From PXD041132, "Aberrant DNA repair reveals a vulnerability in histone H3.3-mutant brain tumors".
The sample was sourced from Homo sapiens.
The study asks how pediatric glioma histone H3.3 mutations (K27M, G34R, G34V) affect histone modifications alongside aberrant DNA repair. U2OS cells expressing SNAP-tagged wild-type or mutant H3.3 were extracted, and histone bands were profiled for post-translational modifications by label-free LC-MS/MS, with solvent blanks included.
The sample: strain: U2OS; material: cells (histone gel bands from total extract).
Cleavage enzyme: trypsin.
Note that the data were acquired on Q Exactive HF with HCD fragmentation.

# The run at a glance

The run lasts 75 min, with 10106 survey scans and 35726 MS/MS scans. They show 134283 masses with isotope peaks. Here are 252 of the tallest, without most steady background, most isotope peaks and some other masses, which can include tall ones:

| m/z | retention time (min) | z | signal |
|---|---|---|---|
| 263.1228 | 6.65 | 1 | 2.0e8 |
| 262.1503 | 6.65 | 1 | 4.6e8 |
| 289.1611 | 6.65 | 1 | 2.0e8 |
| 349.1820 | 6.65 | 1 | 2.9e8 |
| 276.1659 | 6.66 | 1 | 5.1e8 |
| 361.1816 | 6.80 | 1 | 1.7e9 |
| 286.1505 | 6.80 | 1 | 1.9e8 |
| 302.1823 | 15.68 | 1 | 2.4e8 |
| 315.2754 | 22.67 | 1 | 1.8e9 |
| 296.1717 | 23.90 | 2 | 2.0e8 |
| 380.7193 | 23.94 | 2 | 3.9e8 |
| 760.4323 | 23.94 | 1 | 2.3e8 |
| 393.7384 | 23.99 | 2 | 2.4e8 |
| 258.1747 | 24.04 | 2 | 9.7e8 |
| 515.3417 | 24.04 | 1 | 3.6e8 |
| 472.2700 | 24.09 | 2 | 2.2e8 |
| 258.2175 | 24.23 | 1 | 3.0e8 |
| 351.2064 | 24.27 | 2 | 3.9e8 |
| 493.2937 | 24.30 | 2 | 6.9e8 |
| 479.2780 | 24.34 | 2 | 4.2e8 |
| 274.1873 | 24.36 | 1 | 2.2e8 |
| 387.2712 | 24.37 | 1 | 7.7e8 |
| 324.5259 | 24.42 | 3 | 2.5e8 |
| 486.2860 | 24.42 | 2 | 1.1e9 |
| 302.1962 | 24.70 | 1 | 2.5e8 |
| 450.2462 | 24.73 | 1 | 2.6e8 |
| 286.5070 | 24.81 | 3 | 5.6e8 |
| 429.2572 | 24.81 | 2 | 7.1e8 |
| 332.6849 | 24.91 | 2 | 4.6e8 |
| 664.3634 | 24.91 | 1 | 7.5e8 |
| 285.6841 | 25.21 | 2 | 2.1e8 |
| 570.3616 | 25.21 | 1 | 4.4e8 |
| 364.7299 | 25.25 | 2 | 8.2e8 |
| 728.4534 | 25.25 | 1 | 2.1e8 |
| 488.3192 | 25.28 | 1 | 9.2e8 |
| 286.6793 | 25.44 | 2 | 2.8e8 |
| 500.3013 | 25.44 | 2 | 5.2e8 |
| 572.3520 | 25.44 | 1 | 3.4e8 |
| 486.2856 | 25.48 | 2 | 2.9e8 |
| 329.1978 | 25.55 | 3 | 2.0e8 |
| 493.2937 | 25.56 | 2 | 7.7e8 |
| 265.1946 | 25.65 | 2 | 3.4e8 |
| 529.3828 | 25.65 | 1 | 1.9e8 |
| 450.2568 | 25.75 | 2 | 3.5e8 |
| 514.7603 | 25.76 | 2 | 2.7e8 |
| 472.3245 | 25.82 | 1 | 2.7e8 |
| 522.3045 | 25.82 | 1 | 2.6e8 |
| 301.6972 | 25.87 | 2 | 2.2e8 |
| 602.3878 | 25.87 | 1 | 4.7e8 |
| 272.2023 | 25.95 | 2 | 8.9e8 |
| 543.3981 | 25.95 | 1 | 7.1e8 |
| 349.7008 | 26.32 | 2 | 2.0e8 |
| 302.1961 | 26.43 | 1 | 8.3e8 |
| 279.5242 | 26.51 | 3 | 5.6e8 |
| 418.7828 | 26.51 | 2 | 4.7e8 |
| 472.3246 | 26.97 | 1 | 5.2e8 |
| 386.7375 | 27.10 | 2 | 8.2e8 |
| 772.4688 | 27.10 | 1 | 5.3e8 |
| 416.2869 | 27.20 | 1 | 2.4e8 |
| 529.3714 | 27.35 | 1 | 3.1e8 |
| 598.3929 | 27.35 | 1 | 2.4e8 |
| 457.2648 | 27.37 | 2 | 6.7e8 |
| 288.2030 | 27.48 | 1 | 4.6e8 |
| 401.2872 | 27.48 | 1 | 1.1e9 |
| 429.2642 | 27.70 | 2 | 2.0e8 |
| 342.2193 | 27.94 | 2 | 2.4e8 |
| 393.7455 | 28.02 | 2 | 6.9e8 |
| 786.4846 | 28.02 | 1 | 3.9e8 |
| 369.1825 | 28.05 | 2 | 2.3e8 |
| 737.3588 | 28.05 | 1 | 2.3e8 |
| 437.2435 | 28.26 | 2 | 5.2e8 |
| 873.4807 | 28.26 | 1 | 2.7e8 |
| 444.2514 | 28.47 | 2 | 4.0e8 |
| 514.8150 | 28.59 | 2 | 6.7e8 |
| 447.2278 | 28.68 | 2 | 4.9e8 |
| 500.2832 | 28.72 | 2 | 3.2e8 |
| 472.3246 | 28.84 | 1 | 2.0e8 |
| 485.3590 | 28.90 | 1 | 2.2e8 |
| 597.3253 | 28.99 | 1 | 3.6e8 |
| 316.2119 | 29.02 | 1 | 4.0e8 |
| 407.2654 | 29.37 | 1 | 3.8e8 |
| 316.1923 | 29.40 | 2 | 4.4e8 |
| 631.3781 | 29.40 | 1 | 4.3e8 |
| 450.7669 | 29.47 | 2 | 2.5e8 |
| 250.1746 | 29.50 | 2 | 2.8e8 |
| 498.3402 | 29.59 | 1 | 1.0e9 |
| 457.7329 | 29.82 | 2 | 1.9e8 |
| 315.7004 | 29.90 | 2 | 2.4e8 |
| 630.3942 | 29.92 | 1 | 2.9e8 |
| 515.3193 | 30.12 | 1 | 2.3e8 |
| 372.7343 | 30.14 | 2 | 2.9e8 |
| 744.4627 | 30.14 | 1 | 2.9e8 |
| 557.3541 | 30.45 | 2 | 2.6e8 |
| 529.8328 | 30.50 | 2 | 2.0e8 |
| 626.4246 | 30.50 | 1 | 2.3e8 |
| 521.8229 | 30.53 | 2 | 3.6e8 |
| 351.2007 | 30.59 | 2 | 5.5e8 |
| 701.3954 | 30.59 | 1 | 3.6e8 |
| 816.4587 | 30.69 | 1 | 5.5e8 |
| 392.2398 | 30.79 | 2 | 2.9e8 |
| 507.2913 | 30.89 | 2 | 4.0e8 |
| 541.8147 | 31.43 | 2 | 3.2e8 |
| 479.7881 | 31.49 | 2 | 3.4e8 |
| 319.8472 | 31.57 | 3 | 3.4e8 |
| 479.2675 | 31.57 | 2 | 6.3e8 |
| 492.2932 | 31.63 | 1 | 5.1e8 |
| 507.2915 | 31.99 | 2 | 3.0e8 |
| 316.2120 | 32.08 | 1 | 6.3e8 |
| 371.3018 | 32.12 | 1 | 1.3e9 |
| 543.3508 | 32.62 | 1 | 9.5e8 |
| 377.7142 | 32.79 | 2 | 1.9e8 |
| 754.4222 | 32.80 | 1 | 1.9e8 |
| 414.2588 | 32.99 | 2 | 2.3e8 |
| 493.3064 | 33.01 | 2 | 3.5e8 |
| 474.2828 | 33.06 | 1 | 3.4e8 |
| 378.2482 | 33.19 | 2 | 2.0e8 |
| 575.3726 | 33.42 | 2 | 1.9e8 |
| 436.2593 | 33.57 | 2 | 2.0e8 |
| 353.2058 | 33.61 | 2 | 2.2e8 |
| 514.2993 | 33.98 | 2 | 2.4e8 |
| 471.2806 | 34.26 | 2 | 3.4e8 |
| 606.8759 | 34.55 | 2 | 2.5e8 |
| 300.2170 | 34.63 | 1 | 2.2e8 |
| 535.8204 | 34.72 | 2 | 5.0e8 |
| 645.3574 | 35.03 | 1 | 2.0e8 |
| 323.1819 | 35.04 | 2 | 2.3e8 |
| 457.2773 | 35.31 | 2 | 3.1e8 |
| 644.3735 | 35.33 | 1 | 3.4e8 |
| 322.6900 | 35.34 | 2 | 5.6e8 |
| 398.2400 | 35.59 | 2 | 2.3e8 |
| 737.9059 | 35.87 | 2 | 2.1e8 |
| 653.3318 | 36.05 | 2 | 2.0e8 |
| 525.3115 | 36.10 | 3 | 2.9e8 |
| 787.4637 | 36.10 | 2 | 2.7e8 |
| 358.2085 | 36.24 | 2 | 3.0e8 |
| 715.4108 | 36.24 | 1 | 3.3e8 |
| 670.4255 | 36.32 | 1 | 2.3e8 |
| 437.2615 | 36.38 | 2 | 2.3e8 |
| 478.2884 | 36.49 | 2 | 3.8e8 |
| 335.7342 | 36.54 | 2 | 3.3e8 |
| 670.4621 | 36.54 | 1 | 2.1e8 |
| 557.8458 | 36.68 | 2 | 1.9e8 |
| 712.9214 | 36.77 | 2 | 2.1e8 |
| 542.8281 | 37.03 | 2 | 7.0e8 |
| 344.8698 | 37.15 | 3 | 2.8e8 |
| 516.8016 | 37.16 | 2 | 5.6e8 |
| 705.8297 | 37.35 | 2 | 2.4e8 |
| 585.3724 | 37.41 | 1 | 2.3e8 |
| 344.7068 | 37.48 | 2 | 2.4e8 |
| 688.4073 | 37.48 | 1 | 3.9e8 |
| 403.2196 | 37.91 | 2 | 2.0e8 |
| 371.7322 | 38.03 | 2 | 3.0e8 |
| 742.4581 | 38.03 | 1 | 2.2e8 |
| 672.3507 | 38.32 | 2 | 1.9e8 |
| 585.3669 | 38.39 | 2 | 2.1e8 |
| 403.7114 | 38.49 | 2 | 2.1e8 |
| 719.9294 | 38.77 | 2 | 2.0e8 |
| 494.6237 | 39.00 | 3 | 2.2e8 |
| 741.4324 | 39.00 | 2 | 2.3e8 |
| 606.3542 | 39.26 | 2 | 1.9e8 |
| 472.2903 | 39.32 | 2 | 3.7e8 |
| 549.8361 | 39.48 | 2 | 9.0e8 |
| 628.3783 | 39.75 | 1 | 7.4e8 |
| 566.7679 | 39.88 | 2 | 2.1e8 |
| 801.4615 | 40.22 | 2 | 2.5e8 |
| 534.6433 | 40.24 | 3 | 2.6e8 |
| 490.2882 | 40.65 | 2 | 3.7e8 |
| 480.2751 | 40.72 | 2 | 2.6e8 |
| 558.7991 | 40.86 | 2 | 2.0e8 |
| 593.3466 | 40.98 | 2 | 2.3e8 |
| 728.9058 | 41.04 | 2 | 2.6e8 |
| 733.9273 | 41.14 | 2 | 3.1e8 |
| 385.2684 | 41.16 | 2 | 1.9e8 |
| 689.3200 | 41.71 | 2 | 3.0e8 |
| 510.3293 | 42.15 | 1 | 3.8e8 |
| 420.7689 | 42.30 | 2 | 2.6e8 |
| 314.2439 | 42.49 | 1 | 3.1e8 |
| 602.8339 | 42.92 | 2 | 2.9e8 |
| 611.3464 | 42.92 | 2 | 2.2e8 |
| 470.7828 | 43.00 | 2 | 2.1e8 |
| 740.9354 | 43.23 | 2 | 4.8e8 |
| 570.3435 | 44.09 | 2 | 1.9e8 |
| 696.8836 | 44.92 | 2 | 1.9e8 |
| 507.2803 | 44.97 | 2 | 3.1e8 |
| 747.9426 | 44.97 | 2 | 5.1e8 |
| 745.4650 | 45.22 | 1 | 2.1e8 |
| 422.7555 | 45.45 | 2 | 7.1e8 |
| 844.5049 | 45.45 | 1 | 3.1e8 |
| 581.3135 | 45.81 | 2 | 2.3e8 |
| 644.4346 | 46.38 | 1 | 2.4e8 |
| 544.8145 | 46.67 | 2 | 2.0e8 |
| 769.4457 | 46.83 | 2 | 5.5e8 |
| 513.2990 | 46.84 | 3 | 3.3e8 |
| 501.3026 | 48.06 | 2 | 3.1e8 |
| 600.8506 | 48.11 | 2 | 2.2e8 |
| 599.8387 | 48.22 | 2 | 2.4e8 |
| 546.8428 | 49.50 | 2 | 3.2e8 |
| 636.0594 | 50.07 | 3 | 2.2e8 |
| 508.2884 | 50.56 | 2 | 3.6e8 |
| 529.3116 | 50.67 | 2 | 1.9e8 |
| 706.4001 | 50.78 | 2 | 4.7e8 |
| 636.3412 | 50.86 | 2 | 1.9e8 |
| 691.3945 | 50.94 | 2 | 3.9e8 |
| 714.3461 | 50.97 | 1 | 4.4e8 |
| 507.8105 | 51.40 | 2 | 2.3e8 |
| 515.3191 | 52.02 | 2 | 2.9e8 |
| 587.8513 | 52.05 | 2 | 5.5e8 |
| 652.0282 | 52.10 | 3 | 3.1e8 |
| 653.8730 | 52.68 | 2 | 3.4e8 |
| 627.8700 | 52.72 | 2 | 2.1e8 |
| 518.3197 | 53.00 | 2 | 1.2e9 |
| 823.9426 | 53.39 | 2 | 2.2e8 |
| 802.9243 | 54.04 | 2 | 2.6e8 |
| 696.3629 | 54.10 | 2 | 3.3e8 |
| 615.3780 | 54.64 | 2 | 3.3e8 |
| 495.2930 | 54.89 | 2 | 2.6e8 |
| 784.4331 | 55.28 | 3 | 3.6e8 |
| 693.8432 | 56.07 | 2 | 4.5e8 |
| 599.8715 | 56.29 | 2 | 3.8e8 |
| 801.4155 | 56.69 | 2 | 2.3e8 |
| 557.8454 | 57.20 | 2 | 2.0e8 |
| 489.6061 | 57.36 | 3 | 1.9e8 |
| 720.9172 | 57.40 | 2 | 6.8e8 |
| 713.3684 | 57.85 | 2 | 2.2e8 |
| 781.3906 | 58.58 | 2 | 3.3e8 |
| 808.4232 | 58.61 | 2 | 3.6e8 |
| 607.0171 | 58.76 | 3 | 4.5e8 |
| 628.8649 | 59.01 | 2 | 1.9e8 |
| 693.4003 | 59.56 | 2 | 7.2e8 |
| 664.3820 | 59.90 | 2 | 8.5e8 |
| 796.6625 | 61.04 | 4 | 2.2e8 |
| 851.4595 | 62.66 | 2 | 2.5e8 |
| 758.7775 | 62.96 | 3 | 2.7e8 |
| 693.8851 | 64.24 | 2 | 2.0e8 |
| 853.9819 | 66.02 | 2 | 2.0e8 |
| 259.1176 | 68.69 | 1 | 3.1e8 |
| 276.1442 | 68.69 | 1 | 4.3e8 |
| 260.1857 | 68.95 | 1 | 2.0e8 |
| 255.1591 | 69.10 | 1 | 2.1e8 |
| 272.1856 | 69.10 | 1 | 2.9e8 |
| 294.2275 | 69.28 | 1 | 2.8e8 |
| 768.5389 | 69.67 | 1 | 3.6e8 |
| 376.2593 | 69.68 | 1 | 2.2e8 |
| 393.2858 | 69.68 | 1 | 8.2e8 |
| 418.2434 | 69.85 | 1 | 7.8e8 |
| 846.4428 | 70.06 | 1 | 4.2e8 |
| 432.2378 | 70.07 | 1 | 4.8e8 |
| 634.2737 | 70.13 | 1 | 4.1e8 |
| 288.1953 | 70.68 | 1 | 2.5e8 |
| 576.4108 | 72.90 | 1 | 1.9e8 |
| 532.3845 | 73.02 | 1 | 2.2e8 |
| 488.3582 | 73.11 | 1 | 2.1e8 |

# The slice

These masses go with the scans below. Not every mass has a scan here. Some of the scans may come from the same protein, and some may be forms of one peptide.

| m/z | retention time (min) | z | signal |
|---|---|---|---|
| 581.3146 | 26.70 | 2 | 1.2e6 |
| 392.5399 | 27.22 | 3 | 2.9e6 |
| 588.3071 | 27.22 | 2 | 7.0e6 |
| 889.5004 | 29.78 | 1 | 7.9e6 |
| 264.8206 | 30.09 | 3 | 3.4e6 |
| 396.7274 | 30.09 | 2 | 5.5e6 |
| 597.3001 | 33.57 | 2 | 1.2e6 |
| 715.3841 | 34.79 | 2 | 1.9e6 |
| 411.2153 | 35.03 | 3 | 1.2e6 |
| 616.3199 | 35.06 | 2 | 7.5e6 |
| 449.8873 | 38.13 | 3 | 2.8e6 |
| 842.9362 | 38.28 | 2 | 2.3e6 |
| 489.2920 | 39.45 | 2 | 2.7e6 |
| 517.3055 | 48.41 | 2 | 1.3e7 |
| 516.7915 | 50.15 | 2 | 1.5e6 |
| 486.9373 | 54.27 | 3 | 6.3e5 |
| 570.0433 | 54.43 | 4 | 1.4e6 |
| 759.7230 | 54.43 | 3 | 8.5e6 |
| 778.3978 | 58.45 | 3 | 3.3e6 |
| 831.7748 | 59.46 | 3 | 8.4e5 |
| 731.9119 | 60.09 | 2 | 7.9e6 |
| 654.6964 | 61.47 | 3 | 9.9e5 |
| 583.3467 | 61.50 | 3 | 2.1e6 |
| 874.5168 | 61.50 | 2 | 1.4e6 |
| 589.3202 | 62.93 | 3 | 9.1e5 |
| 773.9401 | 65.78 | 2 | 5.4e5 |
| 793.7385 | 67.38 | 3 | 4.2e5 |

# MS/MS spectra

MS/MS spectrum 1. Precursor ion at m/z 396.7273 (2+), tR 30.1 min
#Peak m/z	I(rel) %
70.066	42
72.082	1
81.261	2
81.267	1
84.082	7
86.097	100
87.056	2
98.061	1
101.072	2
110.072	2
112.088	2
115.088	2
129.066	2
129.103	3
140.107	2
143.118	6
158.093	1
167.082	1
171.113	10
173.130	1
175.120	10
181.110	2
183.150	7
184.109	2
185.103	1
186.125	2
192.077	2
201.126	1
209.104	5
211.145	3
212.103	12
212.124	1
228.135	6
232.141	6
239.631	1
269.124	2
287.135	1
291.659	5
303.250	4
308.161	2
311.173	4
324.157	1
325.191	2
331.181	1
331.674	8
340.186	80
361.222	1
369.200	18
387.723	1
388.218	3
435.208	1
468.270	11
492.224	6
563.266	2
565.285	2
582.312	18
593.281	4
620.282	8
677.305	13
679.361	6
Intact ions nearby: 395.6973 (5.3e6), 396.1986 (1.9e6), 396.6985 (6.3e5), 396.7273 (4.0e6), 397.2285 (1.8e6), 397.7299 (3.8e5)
Potential peptides:
#1 LPNVHGR	99%
Protein: Aminoacyl tRNA synthase complex-interacting multifunctional protein 2 (AIMP2, Q13155)
Peaks accounted for:
  175.120 y1
  232.141 y2
  369.200 y3
  468.270 y4
  582.312 y5
  291.659 y5^2+
  679.361 y6
  340.186 y6^2+
  211.145 b2
  325.191 b3
  158.093 y1-NH3
  565.285 y5-NH3
  331.674 y6-NH3^2+
  308.161 b3-NH3
  183.150 a2
  387.723 p-H2O^2+
  388.218 p-NH3^2+
  184.109 internal PN-CO
  212.103 internal PN
  311.173 internal PNV
  70.066 imm. P
  72.082 imm. V
  86.097 imm. L/I
  87.056 imm. N
  110.072 imm. H
  112.088 imm. R-NH3
Further peaks fit a co-eluting peptide: LGGAGMER (2+, m/z 395.70): b2 171.113, b3 228.135, y4 492.224, y5 563.266, y6 620.282, y7 677.305

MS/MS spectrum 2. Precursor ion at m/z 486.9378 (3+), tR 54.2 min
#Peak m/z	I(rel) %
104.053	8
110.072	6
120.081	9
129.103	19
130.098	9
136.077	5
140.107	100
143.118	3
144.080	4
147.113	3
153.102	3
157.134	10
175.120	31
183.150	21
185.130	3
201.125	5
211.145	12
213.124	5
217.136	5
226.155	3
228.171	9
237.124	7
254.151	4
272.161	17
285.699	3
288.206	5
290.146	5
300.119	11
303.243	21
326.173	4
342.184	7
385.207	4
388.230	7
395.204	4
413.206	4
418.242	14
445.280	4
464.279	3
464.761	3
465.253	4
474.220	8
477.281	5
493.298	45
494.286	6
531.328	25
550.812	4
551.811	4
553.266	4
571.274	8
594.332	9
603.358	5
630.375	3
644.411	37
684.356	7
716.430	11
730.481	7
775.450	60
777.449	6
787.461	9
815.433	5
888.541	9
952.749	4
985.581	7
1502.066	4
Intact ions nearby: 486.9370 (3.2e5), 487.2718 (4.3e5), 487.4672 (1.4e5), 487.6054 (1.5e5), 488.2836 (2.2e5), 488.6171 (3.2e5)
Potential peptides:
#1 SK(+56.03)SDPIMLLKDR	85%
Protein: Pyruvate dehydrogenase E1 component subunit alpha, somatic form, mitochondrial (PDHA1, P08559)
Peaks accounted for:
  175.120 y1
  290.146 y2
  418.242 y3
  531.328 y4
  644.411 y5
  775.450 y6
  388.230 y6^2+
  888.541 y7
  985.581 y8
  493.298 y8^2+
  550.812 y9^2+
  594.332 y10^2+
  272.161 b2
  474.220 b4
  571.274 b5
  684.356 b6
  254.151 b2-H2O
  553.266 b5-H2O
  183.150 internal PI-CO
  211.145 internal PI
  300.119 internal SDP
  326.173 internal DPI
  342.184 internal PIM
  413.206 internal SDPI
  104.053 imm. M

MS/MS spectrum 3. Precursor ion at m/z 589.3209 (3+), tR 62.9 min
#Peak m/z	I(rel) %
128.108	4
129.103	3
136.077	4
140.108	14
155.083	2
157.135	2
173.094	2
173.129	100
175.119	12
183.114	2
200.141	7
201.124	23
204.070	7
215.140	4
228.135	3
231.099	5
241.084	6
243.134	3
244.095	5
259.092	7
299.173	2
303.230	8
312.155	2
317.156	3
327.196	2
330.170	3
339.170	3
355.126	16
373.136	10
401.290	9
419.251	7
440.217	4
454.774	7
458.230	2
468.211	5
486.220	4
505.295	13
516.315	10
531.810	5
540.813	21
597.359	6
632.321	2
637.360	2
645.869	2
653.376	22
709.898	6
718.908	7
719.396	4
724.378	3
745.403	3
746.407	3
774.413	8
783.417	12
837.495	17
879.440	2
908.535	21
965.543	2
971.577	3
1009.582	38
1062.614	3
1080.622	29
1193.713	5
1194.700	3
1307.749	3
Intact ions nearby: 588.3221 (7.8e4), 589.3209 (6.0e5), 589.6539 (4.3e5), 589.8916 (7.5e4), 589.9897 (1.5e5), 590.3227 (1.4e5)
Potential peptides:
#1 SLEENLATAK(+56.03)HDLLR	90%
Protein: Leucine zipper transcription factor-like protein 1 (LZTFL1, Q9NQ48)
Peaks accounted for:
  175.119 y1
  401.290 y3
  516.315 y4
  653.376 y5
  327.196 y5^2+
  837.495 y6
  419.251 y6^2+
  908.535 y7
  454.774 y7^2+
  1009.582 y8
  505.295 y8^2+
  1080.622 y9
  540.813 y9^2+
  1193.713 y10
  597.359 y10^2+
  1307.749 y11
  718.908 y12^2+
  783.417 y13^2+
  201.124 b2
  330.170 b3
  1062.614 y9-H2O
  531.810 y9-H2O^2+
  645.869 y11-NH3^2+
  709.898 y12-H2O^2+
  774.413 y13-H2O^2+
  183.114 b2-H2O
  312.155 b3-H2O
  173.129 a2
  155.083 internal AT-H2O
  173.094 internal AT
  200.141 internal NL-CO
  215.140 internal LE-CO
  228.135 internal NL
  231.099 internal EE-CO
  241.084 internal EE-H2O
  243.134 internal LE
  244.095 internal EN
  259.092 internal EE
  299.173 internal NLA
  355.126 internal EEN-H2O
  373.136 internal EEN
  486.220 internal LEEN

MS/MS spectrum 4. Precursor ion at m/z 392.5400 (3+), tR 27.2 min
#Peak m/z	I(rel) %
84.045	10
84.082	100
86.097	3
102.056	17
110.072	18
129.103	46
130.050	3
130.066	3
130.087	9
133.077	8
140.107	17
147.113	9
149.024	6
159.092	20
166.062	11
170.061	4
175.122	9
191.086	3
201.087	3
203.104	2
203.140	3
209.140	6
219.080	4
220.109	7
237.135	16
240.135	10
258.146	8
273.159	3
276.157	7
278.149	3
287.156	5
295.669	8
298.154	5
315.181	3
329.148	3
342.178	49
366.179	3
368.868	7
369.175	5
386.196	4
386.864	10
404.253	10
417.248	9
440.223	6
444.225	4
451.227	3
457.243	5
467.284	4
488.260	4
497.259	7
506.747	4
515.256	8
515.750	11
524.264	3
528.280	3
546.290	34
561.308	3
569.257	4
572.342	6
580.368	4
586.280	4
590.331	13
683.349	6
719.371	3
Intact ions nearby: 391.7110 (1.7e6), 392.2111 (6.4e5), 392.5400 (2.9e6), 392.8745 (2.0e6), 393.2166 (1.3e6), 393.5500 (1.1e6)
Potential peptides:
#1 KQEAEWKEK	99%
Protein: Clathrin light chain A (CLTA, P09496)
Peaks accounted for:
  147.113 y1
  276.157 y2
  404.253 y3
  590.331 y4
  295.669 y4^2+
  719.371 y5
  524.264 y8^2+
  457.243 b4
  586.280 b5
  515.256 b8^2+
  129.103 y1-H2O
  130.087 y1-NH3
  258.146 y2-H2O
  130.066 y2-NH3^2+
  287.156 y4-NH3^2+
  451.227 y7-H2O^2+
  515.750 y8-NH3^2+
  240.135 b2-NH3
  369.175 b3-NH3
  569.257 b5-NH3
  506.747 b8-NH3^2+
  386.864 p-NH3^3+
  329.148 internal QEA
  444.225 internal EWK
  84.045 imm. E-H2O
  84.082 imm. K-NH3
  102.056 imm. E
  159.092 imm. W

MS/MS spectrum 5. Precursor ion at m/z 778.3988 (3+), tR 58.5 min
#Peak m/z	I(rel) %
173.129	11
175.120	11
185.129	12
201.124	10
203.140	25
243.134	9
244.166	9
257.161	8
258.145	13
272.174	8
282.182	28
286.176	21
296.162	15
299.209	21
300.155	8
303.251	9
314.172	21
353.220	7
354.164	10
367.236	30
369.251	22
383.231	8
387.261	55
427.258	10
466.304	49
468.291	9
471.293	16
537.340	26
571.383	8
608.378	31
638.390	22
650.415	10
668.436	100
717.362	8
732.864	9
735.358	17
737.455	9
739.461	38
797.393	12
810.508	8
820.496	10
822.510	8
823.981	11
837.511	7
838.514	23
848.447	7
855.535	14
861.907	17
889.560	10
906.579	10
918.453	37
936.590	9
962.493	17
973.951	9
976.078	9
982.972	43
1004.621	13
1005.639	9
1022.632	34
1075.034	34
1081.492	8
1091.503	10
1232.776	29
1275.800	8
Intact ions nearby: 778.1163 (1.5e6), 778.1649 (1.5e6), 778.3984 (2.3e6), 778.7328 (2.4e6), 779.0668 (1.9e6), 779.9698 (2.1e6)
Potential peptides:
#1 AIK(+56.03)ELEEWYARQDEQLQK	40%
Protein: Clathrin light chain A (CLTA, P09496), if the peptide is right
Peaks accounted for:
  732.864 y11^2+
  797.393 y12^2+
  861.907 y13^2+
  918.453 y14^2+
  982.972 y15^2+
  1075.034 y16^2+
  185.129 b2
  369.251 b3
  257.161 y2-H2O
  258.145 y2-NH3

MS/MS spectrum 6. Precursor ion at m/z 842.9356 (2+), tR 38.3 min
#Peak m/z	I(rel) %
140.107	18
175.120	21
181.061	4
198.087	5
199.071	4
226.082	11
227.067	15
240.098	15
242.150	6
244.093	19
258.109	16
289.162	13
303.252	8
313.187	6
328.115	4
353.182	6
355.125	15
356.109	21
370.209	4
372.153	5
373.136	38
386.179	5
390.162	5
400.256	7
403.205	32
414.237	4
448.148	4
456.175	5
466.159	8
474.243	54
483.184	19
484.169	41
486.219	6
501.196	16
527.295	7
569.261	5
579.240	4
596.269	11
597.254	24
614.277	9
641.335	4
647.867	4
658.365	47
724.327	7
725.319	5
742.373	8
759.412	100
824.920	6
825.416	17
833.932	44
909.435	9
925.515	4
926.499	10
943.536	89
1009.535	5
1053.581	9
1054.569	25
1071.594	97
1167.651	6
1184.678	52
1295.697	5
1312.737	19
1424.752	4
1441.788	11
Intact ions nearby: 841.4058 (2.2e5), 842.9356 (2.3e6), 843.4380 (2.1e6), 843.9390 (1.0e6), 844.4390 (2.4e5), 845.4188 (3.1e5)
Potential peptides:
#1 QDEQLQK(+56.03)TK(+56.03)ANNR	90%
Protein: Clathrin light chain A (CLTA, P09496)
Peaks accounted for:
  175.120 y1
  289.162 y2
  403.205 y3
  474.243 y4
  658.365 y5
  759.412 y6
  943.536 y7
  1071.594 y8
  1184.678 y9
  1312.737 y10
  1441.788 y11
  244.093 b2
  373.136 b3
  501.196 b4
  614.277 b5
  386.179 y3-NH3
  641.335 y5-NH3
  925.515 y7-H2O
  926.499 y7-NH3
  1053.581 y8-H2O
  1054.569 y8-NH3
  527.295 y8-H2O^2+
  1167.651 y9-NH3
  647.867 y10-H2O^2+
  1424.752 y11-NH3
  226.082 b2-H2O
  227.067 b2-NH3
  355.125 b3-H2O
  356.109 b3-NH3
  483.184 b4-H2O
  484.169 b4-NH3
  596.269 b5-H2O
  597.254 b5-NH3
  724.327 b6-H2O
  909.435 b7-NH3
  833.932 p-H2O^2+
  240.098 internal EQ-H2O
  242.150 internal QL
  258.109 internal EQ
  313.187 internal QK(+56.03)
  370.209 internal QLQ
  414.237 internal QK(+56.03)T
  486.219 internal DEQL

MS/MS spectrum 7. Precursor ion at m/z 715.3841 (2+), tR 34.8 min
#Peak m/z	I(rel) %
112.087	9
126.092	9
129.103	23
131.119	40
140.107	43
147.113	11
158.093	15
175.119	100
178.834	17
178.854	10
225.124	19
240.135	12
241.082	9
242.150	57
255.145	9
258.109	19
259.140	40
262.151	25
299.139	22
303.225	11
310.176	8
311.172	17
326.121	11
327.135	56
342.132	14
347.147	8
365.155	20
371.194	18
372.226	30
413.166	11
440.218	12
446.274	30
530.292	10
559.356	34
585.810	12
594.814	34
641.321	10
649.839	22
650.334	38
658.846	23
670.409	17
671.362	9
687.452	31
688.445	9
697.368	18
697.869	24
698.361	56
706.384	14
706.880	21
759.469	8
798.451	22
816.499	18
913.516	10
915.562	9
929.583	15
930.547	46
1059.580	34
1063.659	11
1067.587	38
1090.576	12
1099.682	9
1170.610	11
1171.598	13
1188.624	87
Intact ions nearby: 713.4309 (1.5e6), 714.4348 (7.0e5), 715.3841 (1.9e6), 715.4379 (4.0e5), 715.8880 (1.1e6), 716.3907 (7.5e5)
Potential peptides:
#1 LQEENEKLK(+56.03)SR	90%
Protein: Leucine zipper transcription factor-like protein 1 (LZTFL1, Q9NQ48)
Peaks accounted for:
  175.119 y1
  262.151 y2
  446.274 y3
  559.356 y4
  687.452 y5
  816.499 y6
  930.547 y7
  1059.580 y8
  530.292 y8^2+
  1188.624 y9
  594.814 y9^2+
  658.846 y10^2+
  242.150 b2
  371.194 b3
  158.093 y1-NH3
  913.516 y7-NH3
  1170.610 y9-H2O
  1171.598 y9-NH3
  585.810 y9-H2O^2+
  649.839 y10-H2O^2+
  650.334 y10-NH3^2+
  225.124 b2-NH3
  706.384 p-H2O^2+
  706.880 p-NH3^2+
  258.109 internal QE
  112.087 imm. R-NH3

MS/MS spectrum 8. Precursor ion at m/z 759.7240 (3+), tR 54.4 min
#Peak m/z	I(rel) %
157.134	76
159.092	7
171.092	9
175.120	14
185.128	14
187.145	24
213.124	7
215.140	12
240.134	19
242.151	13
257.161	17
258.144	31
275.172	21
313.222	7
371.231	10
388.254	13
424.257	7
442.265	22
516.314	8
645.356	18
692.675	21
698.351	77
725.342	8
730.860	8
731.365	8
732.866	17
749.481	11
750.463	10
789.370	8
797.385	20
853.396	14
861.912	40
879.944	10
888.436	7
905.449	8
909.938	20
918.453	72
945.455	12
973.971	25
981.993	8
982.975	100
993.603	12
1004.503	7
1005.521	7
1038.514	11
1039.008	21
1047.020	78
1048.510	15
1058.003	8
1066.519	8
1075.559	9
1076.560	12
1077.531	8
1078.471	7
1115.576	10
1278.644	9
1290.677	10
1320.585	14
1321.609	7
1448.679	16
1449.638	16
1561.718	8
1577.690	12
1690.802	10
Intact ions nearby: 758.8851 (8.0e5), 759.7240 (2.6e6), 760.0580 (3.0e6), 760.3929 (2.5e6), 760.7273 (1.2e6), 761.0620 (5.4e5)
Potential peptides:
#1 AIKELEEWYARQDEQLQK	99%
Protein: Clathrin light chain A (CLTA, P09496)
Peaks accounted for:
  275.172 y2
  388.254 y3
  516.314 y4
  645.356 y5
  888.436 y7
  1115.576 y9
  1278.644 y10
  732.866 y11^2+
  797.385 y12^2+
  861.912 y13^2+
  918.453 y14^2+
  982.975 y15^2+
  1047.020 y16^2+
  698.351 y16^3+
  185.128 b2
  313.222 b3
  442.265 b4
  945.455 b15^2+
  257.161 y2-H2O
  258.144 y2-NH3
  371.231 y3-NH3
  853.396 y13-NH3^2+
  909.938 y14-NH3^2+
  973.971 y15-H2O^2+
  1038.514 y16-NH3^2+
  424.257 b4-H2O
  213.124 b4-NH3^2+
  157.134 a2
  242.151 internal QL
  159.092 imm. W
  1039.008 y16-NH3^2+ isotope

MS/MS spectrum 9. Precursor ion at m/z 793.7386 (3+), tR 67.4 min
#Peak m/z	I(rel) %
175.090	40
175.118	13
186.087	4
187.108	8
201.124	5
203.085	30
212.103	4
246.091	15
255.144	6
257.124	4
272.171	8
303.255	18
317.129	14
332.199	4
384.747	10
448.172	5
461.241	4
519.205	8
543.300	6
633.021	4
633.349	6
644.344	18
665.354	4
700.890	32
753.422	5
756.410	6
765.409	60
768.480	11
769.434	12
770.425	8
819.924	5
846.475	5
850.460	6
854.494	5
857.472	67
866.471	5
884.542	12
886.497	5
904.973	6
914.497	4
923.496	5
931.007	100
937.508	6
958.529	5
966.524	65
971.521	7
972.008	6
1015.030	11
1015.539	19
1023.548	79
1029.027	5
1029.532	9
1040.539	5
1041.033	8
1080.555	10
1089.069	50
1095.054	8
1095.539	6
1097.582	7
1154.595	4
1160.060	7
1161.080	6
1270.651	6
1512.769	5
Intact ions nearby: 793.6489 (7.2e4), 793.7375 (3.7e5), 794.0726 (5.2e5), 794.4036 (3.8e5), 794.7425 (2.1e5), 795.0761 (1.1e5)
Potential peptides:
#1 AMMNAFK(+56.03)EITTMADRINLPR	90%
Protein: Transcription initiation factor IIB (GTF2B, Q00403)
Peaks accounted for:
  175.118 y1
  272.171 y2
  768.480 y6
  384.747 y6^2+
  543.300 y9^2+
  644.344 y11^2+
  700.890 y12^2+
  765.409 y13^2+
  857.472 y14^2+
  931.007 y15^2+
  966.524 y16^2+
  1023.548 y17^2+
  1089.069 y18^2+
  1154.595 y19^2+
  203.085 b2
  448.172 b4
  519.205 b5
  255.144 y2-NH3
  1270.651 y11-NH3
  1512.769 y13-NH3
  756.410 y13-H2O^2+
  1015.030 y17-NH3^2+
  1080.555 y18-NH3^2+
  175.090 a2
  186.087 internal NA
  246.091 internal MN
  317.129 internal MNA
  332.199 internal FK(+56.03)
  461.241 internal FK(+56.03)E
  1015.539 y17-NH3^2+ isotope

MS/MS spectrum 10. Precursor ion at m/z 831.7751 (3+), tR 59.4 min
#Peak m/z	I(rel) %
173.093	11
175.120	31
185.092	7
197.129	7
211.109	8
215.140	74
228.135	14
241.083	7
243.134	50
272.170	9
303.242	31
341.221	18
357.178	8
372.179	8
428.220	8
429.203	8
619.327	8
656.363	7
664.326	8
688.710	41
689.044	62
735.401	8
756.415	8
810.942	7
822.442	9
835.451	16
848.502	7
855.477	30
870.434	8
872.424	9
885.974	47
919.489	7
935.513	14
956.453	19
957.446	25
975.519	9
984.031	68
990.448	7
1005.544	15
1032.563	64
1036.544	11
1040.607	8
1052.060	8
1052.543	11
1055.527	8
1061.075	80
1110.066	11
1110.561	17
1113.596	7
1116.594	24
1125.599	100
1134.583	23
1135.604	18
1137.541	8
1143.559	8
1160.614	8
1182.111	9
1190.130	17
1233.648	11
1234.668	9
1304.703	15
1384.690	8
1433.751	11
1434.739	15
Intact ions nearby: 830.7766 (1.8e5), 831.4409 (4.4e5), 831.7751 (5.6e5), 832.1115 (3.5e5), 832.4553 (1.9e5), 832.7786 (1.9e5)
Potential peptides:
#1 LEEGPPVTTVLTREDGLK(+56.03)YYR as its M+1 isotope	90%
Protein: Pyruvate dehydrogenase E1 component subunit alpha, somatic form, mitochondrial (PDHA1, P08559)
Peaks accounted for:
  175.120 y1
  855.477 y6
  735.401 y11^2+
  835.451 y13^2+
  885.974 y14^2+
  935.513 y15^2+
  984.031 y16^2+
  1032.563 y17^2+
  1061.075 y18^2+
  1125.599 y19^2+
  1190.130 y20^2+
  243.134 b2
  372.179 b3
  429.203 b4
  619.327 y9-H2O^2+
  975.519 y16-NH3^2+
  1052.060 y18-H2O^2+
  1116.594 y19-H2O^2+
  1005.544 b10-H2O
  215.140 a2
  197.129 internal PV

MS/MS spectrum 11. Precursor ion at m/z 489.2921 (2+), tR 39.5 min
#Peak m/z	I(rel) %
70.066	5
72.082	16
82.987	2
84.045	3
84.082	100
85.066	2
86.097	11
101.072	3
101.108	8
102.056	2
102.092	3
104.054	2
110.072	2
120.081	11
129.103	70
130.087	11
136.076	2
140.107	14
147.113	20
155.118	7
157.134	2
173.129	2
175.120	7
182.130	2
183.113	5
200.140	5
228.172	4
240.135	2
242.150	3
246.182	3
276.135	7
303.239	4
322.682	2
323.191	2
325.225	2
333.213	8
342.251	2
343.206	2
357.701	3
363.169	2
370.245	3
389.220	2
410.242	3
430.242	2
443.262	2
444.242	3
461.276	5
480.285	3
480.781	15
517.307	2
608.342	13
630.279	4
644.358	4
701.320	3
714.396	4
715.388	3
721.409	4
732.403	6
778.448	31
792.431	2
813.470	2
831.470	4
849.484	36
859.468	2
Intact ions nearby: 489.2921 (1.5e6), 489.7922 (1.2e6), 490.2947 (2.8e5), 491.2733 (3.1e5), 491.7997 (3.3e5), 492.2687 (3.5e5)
Potential peptides:
#1 KAGIFQSVK	99%
Protein: Cytochrome c oxidase subunit 6C (COX6C, P09669)
Peaks accounted for:
  147.113 y1
  246.182 y2
  333.213 y3
  461.276 y4
  608.342 y5
  778.448 y7
  849.484 y8
  200.140 b2
  370.245 b4
  517.307 b5
  323.191 b6^2+
  732.403 b7
  831.470 b8
  129.103 y1-H2O
  130.087 y1-NH3
  228.172 y2-H2O
  443.262 y4-H2O
  444.242 y4-NH3
  182.130 b2-H2O
  183.113 b2-NH3
  240.135 b3-NH3
  714.396 b7-H2O
  715.388 b7-NH3
  357.701 b7-H2O^2+
  813.470 b8-H2O
  101.108 a1
  342.251 a4
  480.285 p-H2O^2+
  480.781 p-NH3^2+
  242.150 internal AGI
  276.135 internal FQ
  363.169 internal FQS
  389.220 internal IFQ
  72.082 imm. V
  84.045 imm. Q-NH3
  84.082 imm. K-NH3
  86.097 imm. L/I
  101.072 imm. Q
  120.081 imm. F

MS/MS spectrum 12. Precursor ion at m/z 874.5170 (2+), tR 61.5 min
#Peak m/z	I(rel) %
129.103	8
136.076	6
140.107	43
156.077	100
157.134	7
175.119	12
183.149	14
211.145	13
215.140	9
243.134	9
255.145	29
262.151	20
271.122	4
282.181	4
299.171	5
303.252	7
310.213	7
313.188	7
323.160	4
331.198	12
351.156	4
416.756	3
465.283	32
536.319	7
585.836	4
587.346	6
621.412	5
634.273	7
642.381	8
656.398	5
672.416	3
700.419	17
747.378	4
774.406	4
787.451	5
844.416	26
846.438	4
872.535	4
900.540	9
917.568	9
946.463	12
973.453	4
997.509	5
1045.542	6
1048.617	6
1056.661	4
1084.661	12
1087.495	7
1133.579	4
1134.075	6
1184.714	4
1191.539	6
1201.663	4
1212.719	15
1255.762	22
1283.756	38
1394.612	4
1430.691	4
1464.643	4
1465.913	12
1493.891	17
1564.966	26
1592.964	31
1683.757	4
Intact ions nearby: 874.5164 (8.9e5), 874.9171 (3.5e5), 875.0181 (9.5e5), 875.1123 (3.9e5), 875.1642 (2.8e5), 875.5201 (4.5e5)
Potential peptides:
#1 MRSVLISLK(+56.03)QAPLVH	90%
Protein: Clathrin light chain A (CLTA, P09496)
Peaks accounted for:
  156.077 y1
  255.145 y2
  465.283 y4
  536.319 y5
  1048.617 y9
  700.419 b6
  787.451 b7
  900.540 b8
  1084.661 b9
  1212.719 b10
  1283.756 b11
  642.381 b11^2+
  1493.891 b13
  1592.964 b14
  271.122 b2-NH3
  872.535 a8
  1056.661 a9
  1184.714 a10
  1255.762 a11
  1564.966 a14
  183.149 internal PL-CO
  211.145 internal PL
  282.181 internal APL
  310.213 internal PLV
  313.188 internal K(+56.03)Q

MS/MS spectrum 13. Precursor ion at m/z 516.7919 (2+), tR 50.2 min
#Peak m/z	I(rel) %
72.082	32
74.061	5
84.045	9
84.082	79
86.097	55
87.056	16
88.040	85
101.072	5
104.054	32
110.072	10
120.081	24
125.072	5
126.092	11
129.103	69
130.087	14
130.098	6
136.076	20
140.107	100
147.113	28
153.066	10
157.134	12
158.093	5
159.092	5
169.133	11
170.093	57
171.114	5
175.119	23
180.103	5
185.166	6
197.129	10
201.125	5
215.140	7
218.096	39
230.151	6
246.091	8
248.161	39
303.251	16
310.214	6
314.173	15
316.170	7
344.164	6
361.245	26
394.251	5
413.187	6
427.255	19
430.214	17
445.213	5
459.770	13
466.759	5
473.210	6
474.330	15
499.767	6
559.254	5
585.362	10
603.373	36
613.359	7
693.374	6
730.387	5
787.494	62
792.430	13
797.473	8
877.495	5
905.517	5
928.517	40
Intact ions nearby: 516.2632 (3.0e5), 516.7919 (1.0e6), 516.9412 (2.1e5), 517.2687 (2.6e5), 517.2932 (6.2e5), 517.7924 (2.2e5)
Potential peptides:
#1 NMK(+56.03)EILTK	90%
Protein: Leucine zipper transcription factor-like protein 1 (LZTFL1, Q9NQ48)
Peaks accounted for:
  147.113 y1
  248.161 y2
  361.245 y3
  474.330 y4
  603.373 y5
  787.494 y6
  394.251 y6^2+
  459.770 y7^2+
  246.091 b2
  430.214 b3
  559.254 b4
  129.103 y1-H2O
  130.087 y1-NH3
  230.151 y2-H2O
  585.362 y5-H2O
  413.187 b3-NH3
  87.056 a1
  218.096 a2
  427.255 internal K(+56.03)EI
  445.213 internal MK(+56.03)E
  74.061 imm. T
  84.045 imm. E-H2O
  84.082 imm. K-NH3
  86.097 imm. L/I
  104.054 imm. M

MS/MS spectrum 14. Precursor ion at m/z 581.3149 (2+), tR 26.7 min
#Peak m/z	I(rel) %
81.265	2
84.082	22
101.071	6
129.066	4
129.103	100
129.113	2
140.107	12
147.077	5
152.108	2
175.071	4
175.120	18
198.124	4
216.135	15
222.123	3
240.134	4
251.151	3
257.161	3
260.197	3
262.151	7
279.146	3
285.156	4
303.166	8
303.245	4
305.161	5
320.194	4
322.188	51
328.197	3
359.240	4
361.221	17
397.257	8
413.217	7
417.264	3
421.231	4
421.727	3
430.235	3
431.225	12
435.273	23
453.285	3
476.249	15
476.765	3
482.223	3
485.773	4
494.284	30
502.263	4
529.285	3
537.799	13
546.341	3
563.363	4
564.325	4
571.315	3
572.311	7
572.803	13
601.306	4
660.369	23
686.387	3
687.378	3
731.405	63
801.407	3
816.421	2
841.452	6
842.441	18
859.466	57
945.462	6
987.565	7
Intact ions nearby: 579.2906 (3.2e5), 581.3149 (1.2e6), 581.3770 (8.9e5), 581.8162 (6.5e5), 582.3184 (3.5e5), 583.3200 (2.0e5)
Potential peptides:
#1 SSKQAK(+56.03)DVSR	90%
Protein: Clathrin light chain A (CLTA, P09496)
Peaks accounted for:
  175.120 y1
  262.151 y2
  361.221 y3
  476.249 y4
  660.369 y5
  731.405 y6
  859.466 y7
  430.235 y7^2+
  987.565 y8
  494.284 y8^2+
  537.799 y9^2+
  175.071 b2
  303.166 b3
  431.225 b4
  502.263 b5
  686.387 b6
  801.407 b7
  841.452 y7-H2O
  842.441 y7-NH3
  421.231 y7-H2O^2+
  421.727 y7-NH3^2+
  485.773 y8-NH3^2+
  529.285 y9-NH3^2+
  285.156 b3-H2O
  413.217 b4-H2O
  147.077 a2
  572.311 p-H2O^2+
  572.803 p-NH3^2+
  198.124 internal SK-H2O
  216.135 internal SK
  257.161 internal KQ
  328.197 internal KQA
  84.082 imm. K-NH3
  101.071 imm. Q
  129.113 imm. R

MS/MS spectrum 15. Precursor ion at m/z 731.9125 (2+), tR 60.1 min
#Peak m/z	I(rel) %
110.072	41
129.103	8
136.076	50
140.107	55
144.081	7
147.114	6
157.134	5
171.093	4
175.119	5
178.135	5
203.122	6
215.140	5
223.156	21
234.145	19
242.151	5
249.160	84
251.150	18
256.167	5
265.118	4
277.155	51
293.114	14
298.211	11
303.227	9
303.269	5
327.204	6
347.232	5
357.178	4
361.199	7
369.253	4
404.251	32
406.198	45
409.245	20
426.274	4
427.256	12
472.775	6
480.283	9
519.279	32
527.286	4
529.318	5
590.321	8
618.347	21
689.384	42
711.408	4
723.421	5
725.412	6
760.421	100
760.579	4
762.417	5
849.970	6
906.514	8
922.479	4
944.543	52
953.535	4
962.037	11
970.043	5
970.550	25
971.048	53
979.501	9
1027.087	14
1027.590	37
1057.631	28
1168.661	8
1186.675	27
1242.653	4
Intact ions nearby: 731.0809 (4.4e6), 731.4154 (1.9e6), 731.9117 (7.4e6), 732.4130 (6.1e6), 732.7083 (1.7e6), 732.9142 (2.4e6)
Potential peptides:
#1 LYELK(+56.03)AAVDGLSK	90%
Protein: Aminoacyl tRNA synthase complex-interacting multifunctional protein 2 (AIMP2, Q13155)
Peaks accounted for:
  147.114 y1
  234.145 y2
  347.232 y3
  404.251 y4
  618.347 y6
  689.384 y7
  760.421 y8
  1057.631 y10
  529.318 y10^2+
  1186.675 y11
  277.155 b2
  406.198 b3
  519.279 b4
  944.543 b8
  472.775 b8^2+
  129.103 y1-H2O
  1168.661 y11-H2O
  249.160 a2
  242.151 internal AAV
  256.167 internal K(+56.03)A
  265.118 internal YE-CO
  293.114 internal YE
  298.211 internal LK(+56.03)
  327.204 internal K(+56.03)AA
  357.178 internal AAVD
  369.253 internal LK(+56.03)A
  409.245 internal ELK(+56.03)-H2O
  426.274 internal K(+56.03)AAV
  427.256 internal ELK(+56.03)
  590.321 internal YELK(+56.03)
  136.076 imm. Y

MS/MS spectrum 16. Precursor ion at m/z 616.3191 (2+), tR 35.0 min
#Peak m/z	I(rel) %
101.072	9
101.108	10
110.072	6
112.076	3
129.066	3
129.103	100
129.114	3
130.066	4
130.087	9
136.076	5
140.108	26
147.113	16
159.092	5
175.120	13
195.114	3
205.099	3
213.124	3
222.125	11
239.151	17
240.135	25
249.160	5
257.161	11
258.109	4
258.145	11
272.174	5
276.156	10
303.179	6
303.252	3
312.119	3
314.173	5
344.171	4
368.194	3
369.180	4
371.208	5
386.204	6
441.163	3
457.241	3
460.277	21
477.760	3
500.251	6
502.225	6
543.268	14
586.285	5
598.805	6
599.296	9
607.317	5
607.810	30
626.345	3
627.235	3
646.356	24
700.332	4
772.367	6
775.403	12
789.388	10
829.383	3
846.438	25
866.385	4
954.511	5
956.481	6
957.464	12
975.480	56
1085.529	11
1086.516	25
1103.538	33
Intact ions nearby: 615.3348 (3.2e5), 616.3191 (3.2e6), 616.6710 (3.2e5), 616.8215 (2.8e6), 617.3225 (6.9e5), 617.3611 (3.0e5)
Against scan 4, this peptide measures about 56.03 Da heavier. Recurring here: that scan's b4, b5, y1 and y2. Shifted by that mass, divided by the ion's charge: scan 4's b8^2+ to 543.268, y3 to 460.277, y4 to 646.356, y5 to 775.403.
Potential peptides:
#1 KQEAEWK(+56.03)EK	90%
Protein: Clathrin light chain A (CLTA, P09496)
Peaks accounted for:
  147.113 y1
  276.156 y2
  460.277 y3
  646.356 y4
  775.403 y5
  846.438 y6
  975.480 y7
  1103.538 y8
  257.161 b2
  386.204 b3
  457.241 b4
  586.285 b5
  772.367 b6
  956.481 b7
  1085.529 b8
  543.268 b8^2+
  129.103 y1-H2O
  130.087 y1-NH3
  258.145 y2-H2O
  957.464 y7-H2O
  1086.516 y8-NH3
  239.151 b2-H2O
  240.135 b2-NH3
  368.194 b3-H2O
  369.180 b3-NH3
  101.108 a1
  607.317 p-H2O^2+
  607.810 p-NH3^2+
  258.109 internal QE
  314.173 internal K(+56.03)E
  371.208 internal WK(+56.03)
  500.251 internal EWK(+56.03)
  101.072 imm. Q
  159.092 imm. W

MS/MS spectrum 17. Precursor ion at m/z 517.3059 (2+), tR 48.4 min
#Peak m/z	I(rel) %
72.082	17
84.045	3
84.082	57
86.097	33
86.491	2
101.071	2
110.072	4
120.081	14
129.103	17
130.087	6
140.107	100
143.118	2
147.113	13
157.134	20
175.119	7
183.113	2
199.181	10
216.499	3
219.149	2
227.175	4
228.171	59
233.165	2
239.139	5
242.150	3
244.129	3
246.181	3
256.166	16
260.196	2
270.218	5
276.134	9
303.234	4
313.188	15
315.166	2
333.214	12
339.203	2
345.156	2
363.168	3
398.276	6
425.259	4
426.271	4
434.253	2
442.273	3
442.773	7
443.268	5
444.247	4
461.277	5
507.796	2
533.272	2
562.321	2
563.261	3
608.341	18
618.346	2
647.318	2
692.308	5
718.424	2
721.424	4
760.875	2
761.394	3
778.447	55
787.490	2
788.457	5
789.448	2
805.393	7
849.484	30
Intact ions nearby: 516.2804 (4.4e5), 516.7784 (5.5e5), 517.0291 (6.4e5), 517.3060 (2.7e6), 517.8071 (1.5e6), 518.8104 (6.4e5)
Against scan 11, the neutral mass is about 56.03 Da heavier. Recurring here: that scan's y1, y2, y3, y4, y5, y7 and y8. Moved by the same mass: that scan's b2 to 256.166, b4 to 426.271.
Potential peptides:
#1 K(+56.03)AGIFQSVK	90%
Protein: Cytochrome c oxidase subunit 6C (COX6C, P09669)
Peaks accounted for:
  147.113 y1
  246.181 y2
  333.214 y3
  461.277 y4
  608.341 y5
  721.424 y6
  778.447 y7
  849.484 y8
  256.166 b2
  313.188 b3
  426.271 b4
  129.103 y1-H2O
  130.087 y1-NH3
  239.139 b2-NH3
  157.134 a1
  228.171 a2
  398.276 a4
  242.150 internal AGI
  276.134 internal FQ
  315.166 internal QSV
  345.156 internal FQS-H2O
  363.168 internal FQS
  72.082 imm. V
  84.045 imm. Q-NH3
  84.082 imm. K-NH3
  86.097 imm. L/I
  101.071 imm. Q
  120.081 imm. F

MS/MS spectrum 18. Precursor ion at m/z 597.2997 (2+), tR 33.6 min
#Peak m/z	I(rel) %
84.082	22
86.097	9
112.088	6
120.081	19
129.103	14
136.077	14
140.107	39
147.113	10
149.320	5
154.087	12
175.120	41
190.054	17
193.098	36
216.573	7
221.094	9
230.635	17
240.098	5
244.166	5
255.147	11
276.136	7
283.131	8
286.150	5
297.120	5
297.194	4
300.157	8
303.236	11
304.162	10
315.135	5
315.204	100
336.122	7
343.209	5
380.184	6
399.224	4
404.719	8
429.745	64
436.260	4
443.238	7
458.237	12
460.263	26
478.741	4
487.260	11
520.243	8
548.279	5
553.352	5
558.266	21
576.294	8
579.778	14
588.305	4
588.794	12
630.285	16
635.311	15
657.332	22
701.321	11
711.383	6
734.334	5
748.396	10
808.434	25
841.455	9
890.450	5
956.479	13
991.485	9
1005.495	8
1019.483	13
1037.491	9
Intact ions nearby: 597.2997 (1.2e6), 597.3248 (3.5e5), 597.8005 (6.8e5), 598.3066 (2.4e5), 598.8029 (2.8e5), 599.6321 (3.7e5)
Potential peptides:
#1 GYDK(+56.03)VDRER	90%
Protein: Polyglutamine-binding protein 1 (PQBP1, O60828)
Peaks accounted for:
  175.120 y1
  304.162 y2
  460.263 y3
  429.745 y6^2+
  487.260 y7^2+
  221.094 b2
  336.122 b3
  520.243 b4
  734.334 b6
  890.450 b7
  1019.483 b8
  286.150 y2-H2O
  443.238 y3-NH3
  558.266 y4-NH3
  657.332 y5-NH3
  841.455 y6-NH3
  956.479 y7-NH3
  478.741 y7-NH3^2+
  193.098 a2
  991.485 a8
  588.305 p-H2O^2+
  588.794 p-NH3^2+
  399.224 internal DK(+56.03)V
  112.088 imm. R-NH3
  136.077 imm. Y

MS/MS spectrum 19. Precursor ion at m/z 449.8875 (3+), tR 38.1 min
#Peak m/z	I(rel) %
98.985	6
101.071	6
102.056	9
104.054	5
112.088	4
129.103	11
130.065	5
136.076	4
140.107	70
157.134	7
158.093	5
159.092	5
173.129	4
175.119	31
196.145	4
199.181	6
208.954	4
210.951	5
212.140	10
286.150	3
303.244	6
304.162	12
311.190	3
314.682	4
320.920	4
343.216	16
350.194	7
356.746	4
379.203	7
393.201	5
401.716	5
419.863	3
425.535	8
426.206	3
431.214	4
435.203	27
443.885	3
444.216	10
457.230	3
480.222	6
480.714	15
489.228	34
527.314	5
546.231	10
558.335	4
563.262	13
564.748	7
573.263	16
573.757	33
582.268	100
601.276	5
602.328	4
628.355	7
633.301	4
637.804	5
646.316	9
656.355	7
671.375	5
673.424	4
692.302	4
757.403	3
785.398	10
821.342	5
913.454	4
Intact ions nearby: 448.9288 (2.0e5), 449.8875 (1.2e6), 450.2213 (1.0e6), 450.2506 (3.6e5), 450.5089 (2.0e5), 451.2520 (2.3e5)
Potential peptides:
#1 K(+56.03)WREEQMER	70%
#2 (+56.03)-KWREEQMER	20%
Same sequence; the site is what is uncertain.
Protein: Clathrin light chain A (CLTA, P09496)
Peaks accounted for, assuming the first:
  175.119 y1
  304.162 y2
  435.203 y3
  563.262 y4
  692.302 y5
  821.342 y6
  489.228 y7^2+
  582.268 y8^2+
  527.314 b3
  656.355 b4
  785.398 b5
  393.201 b5^2+
  913.454 b6
  457.230 b6^2+
  158.093 y1-NH3
  286.150 y2-H2O
  546.231 y4-NH3
  480.222 y7-H2O^2+
  480.714 y7-NH3^2+
  573.263 y8-H2O^2+
  573.757 y8-NH3^2+
  157.134 a1
  343.216 a2
  628.355 a4
  757.403 a5
  443.885 p-H2O^3+
  444.216 p-NH3^3+
  601.276 internal WREE
  101.071 imm. Q
  102.056 imm. E
  104.054 imm. M
  112.088 imm. R-NH3
  159.092 imm. W

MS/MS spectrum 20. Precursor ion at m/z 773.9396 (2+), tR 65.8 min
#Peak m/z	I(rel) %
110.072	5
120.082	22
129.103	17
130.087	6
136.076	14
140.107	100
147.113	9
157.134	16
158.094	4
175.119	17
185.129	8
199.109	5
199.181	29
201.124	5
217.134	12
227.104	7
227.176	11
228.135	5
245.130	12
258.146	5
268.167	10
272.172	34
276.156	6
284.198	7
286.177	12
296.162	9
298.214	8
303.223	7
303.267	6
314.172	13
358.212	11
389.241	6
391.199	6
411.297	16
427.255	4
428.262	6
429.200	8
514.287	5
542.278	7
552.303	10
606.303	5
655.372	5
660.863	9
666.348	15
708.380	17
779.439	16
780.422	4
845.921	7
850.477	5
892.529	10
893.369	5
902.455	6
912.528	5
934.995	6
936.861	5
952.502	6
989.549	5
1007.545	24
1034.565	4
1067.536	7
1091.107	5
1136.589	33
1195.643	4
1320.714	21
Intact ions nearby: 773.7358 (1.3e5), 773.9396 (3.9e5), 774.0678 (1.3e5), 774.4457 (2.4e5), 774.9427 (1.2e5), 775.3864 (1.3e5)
Potential peptides:
#1 ILK(+56.03)EDILNYLEK	90%
Protein: Lipoamide acyltransferase component of branched-chain alpha-keto acid dehydrogenase complex, mitochondrial (DBT, P11182)
Peaks accounted for:
  147.113 y1
  276.156 y2
  389.241 y3
  552.303 y4
  666.348 y5
  779.439 y6
  892.529 y7
  1007.545 y8
  1136.589 y9
  1320.714 y10
  660.863 y10^2+
  227.176 b2
  411.297 b3
  655.372 b5
  129.103 y1-H2O
  130.087 y1-NH3
  258.146 y2-H2O
  989.549 y8-H2O
  199.181 a2
  391.199 internal LNY
  427.255 internal LK(+56.03)E
  429.200 internal K(+56.03)ED
  136.076 imm. Y

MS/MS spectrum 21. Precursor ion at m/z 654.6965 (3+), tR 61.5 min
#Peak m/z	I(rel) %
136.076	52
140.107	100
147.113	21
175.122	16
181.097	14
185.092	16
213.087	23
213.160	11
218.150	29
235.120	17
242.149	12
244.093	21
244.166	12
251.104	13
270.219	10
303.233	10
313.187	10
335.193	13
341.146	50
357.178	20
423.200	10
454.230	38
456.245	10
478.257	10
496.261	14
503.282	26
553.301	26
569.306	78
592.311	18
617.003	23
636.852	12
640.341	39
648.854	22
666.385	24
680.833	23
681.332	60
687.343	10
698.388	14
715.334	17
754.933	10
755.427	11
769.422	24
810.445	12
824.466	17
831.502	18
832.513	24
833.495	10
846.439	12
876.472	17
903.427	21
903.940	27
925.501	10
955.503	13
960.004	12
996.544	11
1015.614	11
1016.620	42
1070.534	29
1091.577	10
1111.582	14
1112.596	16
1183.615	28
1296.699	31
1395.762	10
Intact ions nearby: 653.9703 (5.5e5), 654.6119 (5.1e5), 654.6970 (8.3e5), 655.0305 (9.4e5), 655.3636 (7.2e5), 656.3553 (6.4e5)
Potential peptides:
#1 IPDQLVILDMK(+56.03)HGVEAK	90%
Protein: Transmembrane emp24 domain-containing protein 10 (TMED10, P49755)
Peaks accounted for:
  147.113 y1
  218.150 y2
  503.282 y5
  640.341 y6
  824.466 y7
  955.503 y8
  478.257 y8^2+
  1070.534 y9
  1183.615 y10
  592.311 y10^2+
  1296.699 y11
  648.854 y11^2+
  1395.762 y12
  698.388 y12^2+
  754.933 y13^2+
  876.472 y15^2+
  617.003 y16^3+
  454.230 b4
  666.385 b6
  810.445 y14-NH3^2+
  341.146 internal PDQ
  357.178 internal DQL
  423.200 internal HGVE
  456.245 internal DQLV
  553.301 internal PDQLV
  755.427 y13^2+ isotope

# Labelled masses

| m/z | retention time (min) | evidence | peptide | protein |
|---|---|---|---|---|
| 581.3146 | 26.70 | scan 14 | SSKQAK(+56.03)DVSR | CLTA |
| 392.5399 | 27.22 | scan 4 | KQEAEWKEK | CLTA |
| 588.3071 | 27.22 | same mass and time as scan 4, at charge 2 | KQEAEWKEK | CLTA |
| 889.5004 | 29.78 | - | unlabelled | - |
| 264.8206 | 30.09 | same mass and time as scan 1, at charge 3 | LPNVHGR | AIMP2 |
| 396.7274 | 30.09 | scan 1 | LPNVHGR | AIMP2 |
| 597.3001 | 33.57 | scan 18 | GYDK(+56.03)VDRER | PQBP1 |
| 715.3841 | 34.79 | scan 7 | LQEENEKLK(+56.03)SR | LZTFL1 |
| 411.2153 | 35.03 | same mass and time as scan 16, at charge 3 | KQEAEWK(+56.03)EK | CLTA |
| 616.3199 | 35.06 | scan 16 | KQEAEWK(+56.03)EK | CLTA |
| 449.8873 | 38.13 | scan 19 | K(+56.03)WREEQMER (site uncertain) | CLTA |
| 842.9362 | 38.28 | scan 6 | QDEQLQK(+56.03)TK(+56.03)ANNR | CLTA |
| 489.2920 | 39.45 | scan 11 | KAGIFQSVK | COX6C |
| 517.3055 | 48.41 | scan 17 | K(+56.03)AGIFQSVK | COX6C |
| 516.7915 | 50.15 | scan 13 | NMK(+56.03)EILTK | LZTFL1 |
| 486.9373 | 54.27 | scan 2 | SK(+56.03)SDPIMLLKDR | PDHA1 |
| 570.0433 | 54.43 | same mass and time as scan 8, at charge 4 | AIKELEEWYARQDEQLQK | CLTA |
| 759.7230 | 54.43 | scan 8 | AIKELEEWYARQDEQLQK | CLTA |
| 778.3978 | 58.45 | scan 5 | AIK(+56.03)ELEEWYARQDEQLQK (only a guess) | CLTA, if the peptide is right |
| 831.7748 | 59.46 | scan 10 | LEEGPPVTTVLTREDGLK(+56.03)YYR as its M+1 isotope | PDHA1 |
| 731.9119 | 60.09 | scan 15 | LYELK(+56.03)AAVDGLSK | AIMP2 |
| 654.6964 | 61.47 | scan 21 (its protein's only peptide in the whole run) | IPDQLVILDMK(+56.03)HGVEAK | TMED10 (rests on one peptide) |
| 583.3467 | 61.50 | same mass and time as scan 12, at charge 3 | MRSVLISLK(+56.03)QAPLVH | CLTA |
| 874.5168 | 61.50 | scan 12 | MRSVLISLK(+56.03)QAPLVH | CLTA |
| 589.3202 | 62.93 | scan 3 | SLEENLATAK(+56.03)HDLLR | LZTFL1 |
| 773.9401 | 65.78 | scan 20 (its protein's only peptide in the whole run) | ILK(+56.03)EDILNYLEK | DBT (rests on one peptide) |
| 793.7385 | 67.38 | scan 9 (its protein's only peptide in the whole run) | AMMNAFK(+56.03)EITTMADRINLPR | GTF2B (rests on one peptide) |

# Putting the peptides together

- Scans 1 and 15: 2 peptides of Aminoacyl tRNA synthase complex-interacting multifunctional protein 2 (AIMP2, Q13155). These scans cover residues 27-33 and 66-78 of its 320 residues.
- Scans 2 and 10: 2 peptides of Pyruvate dehydrogenase E1 component subunit alpha, somatic form, mitochondrial (PDHA1, P08559). These scans cover residues 46-66 and 312-323 of its 390 residues.
- Scans 3, 7 and 13: 3 peptides of Leucine zipper transcription factor-like protein 1 (LZTFL1, Q9NQ48). These scans cover residues 157-167, 235-249 and 273-280 of its 299 residues.
- Scans 4, 6, 8, 12, 14, 16 and 19: 6 peptides of Clathrin light chain A (CLTA, P09496). These scans cover residues 112-120, 130-162 and 224-248 of its 248 residues. Scan 5 may belong here too.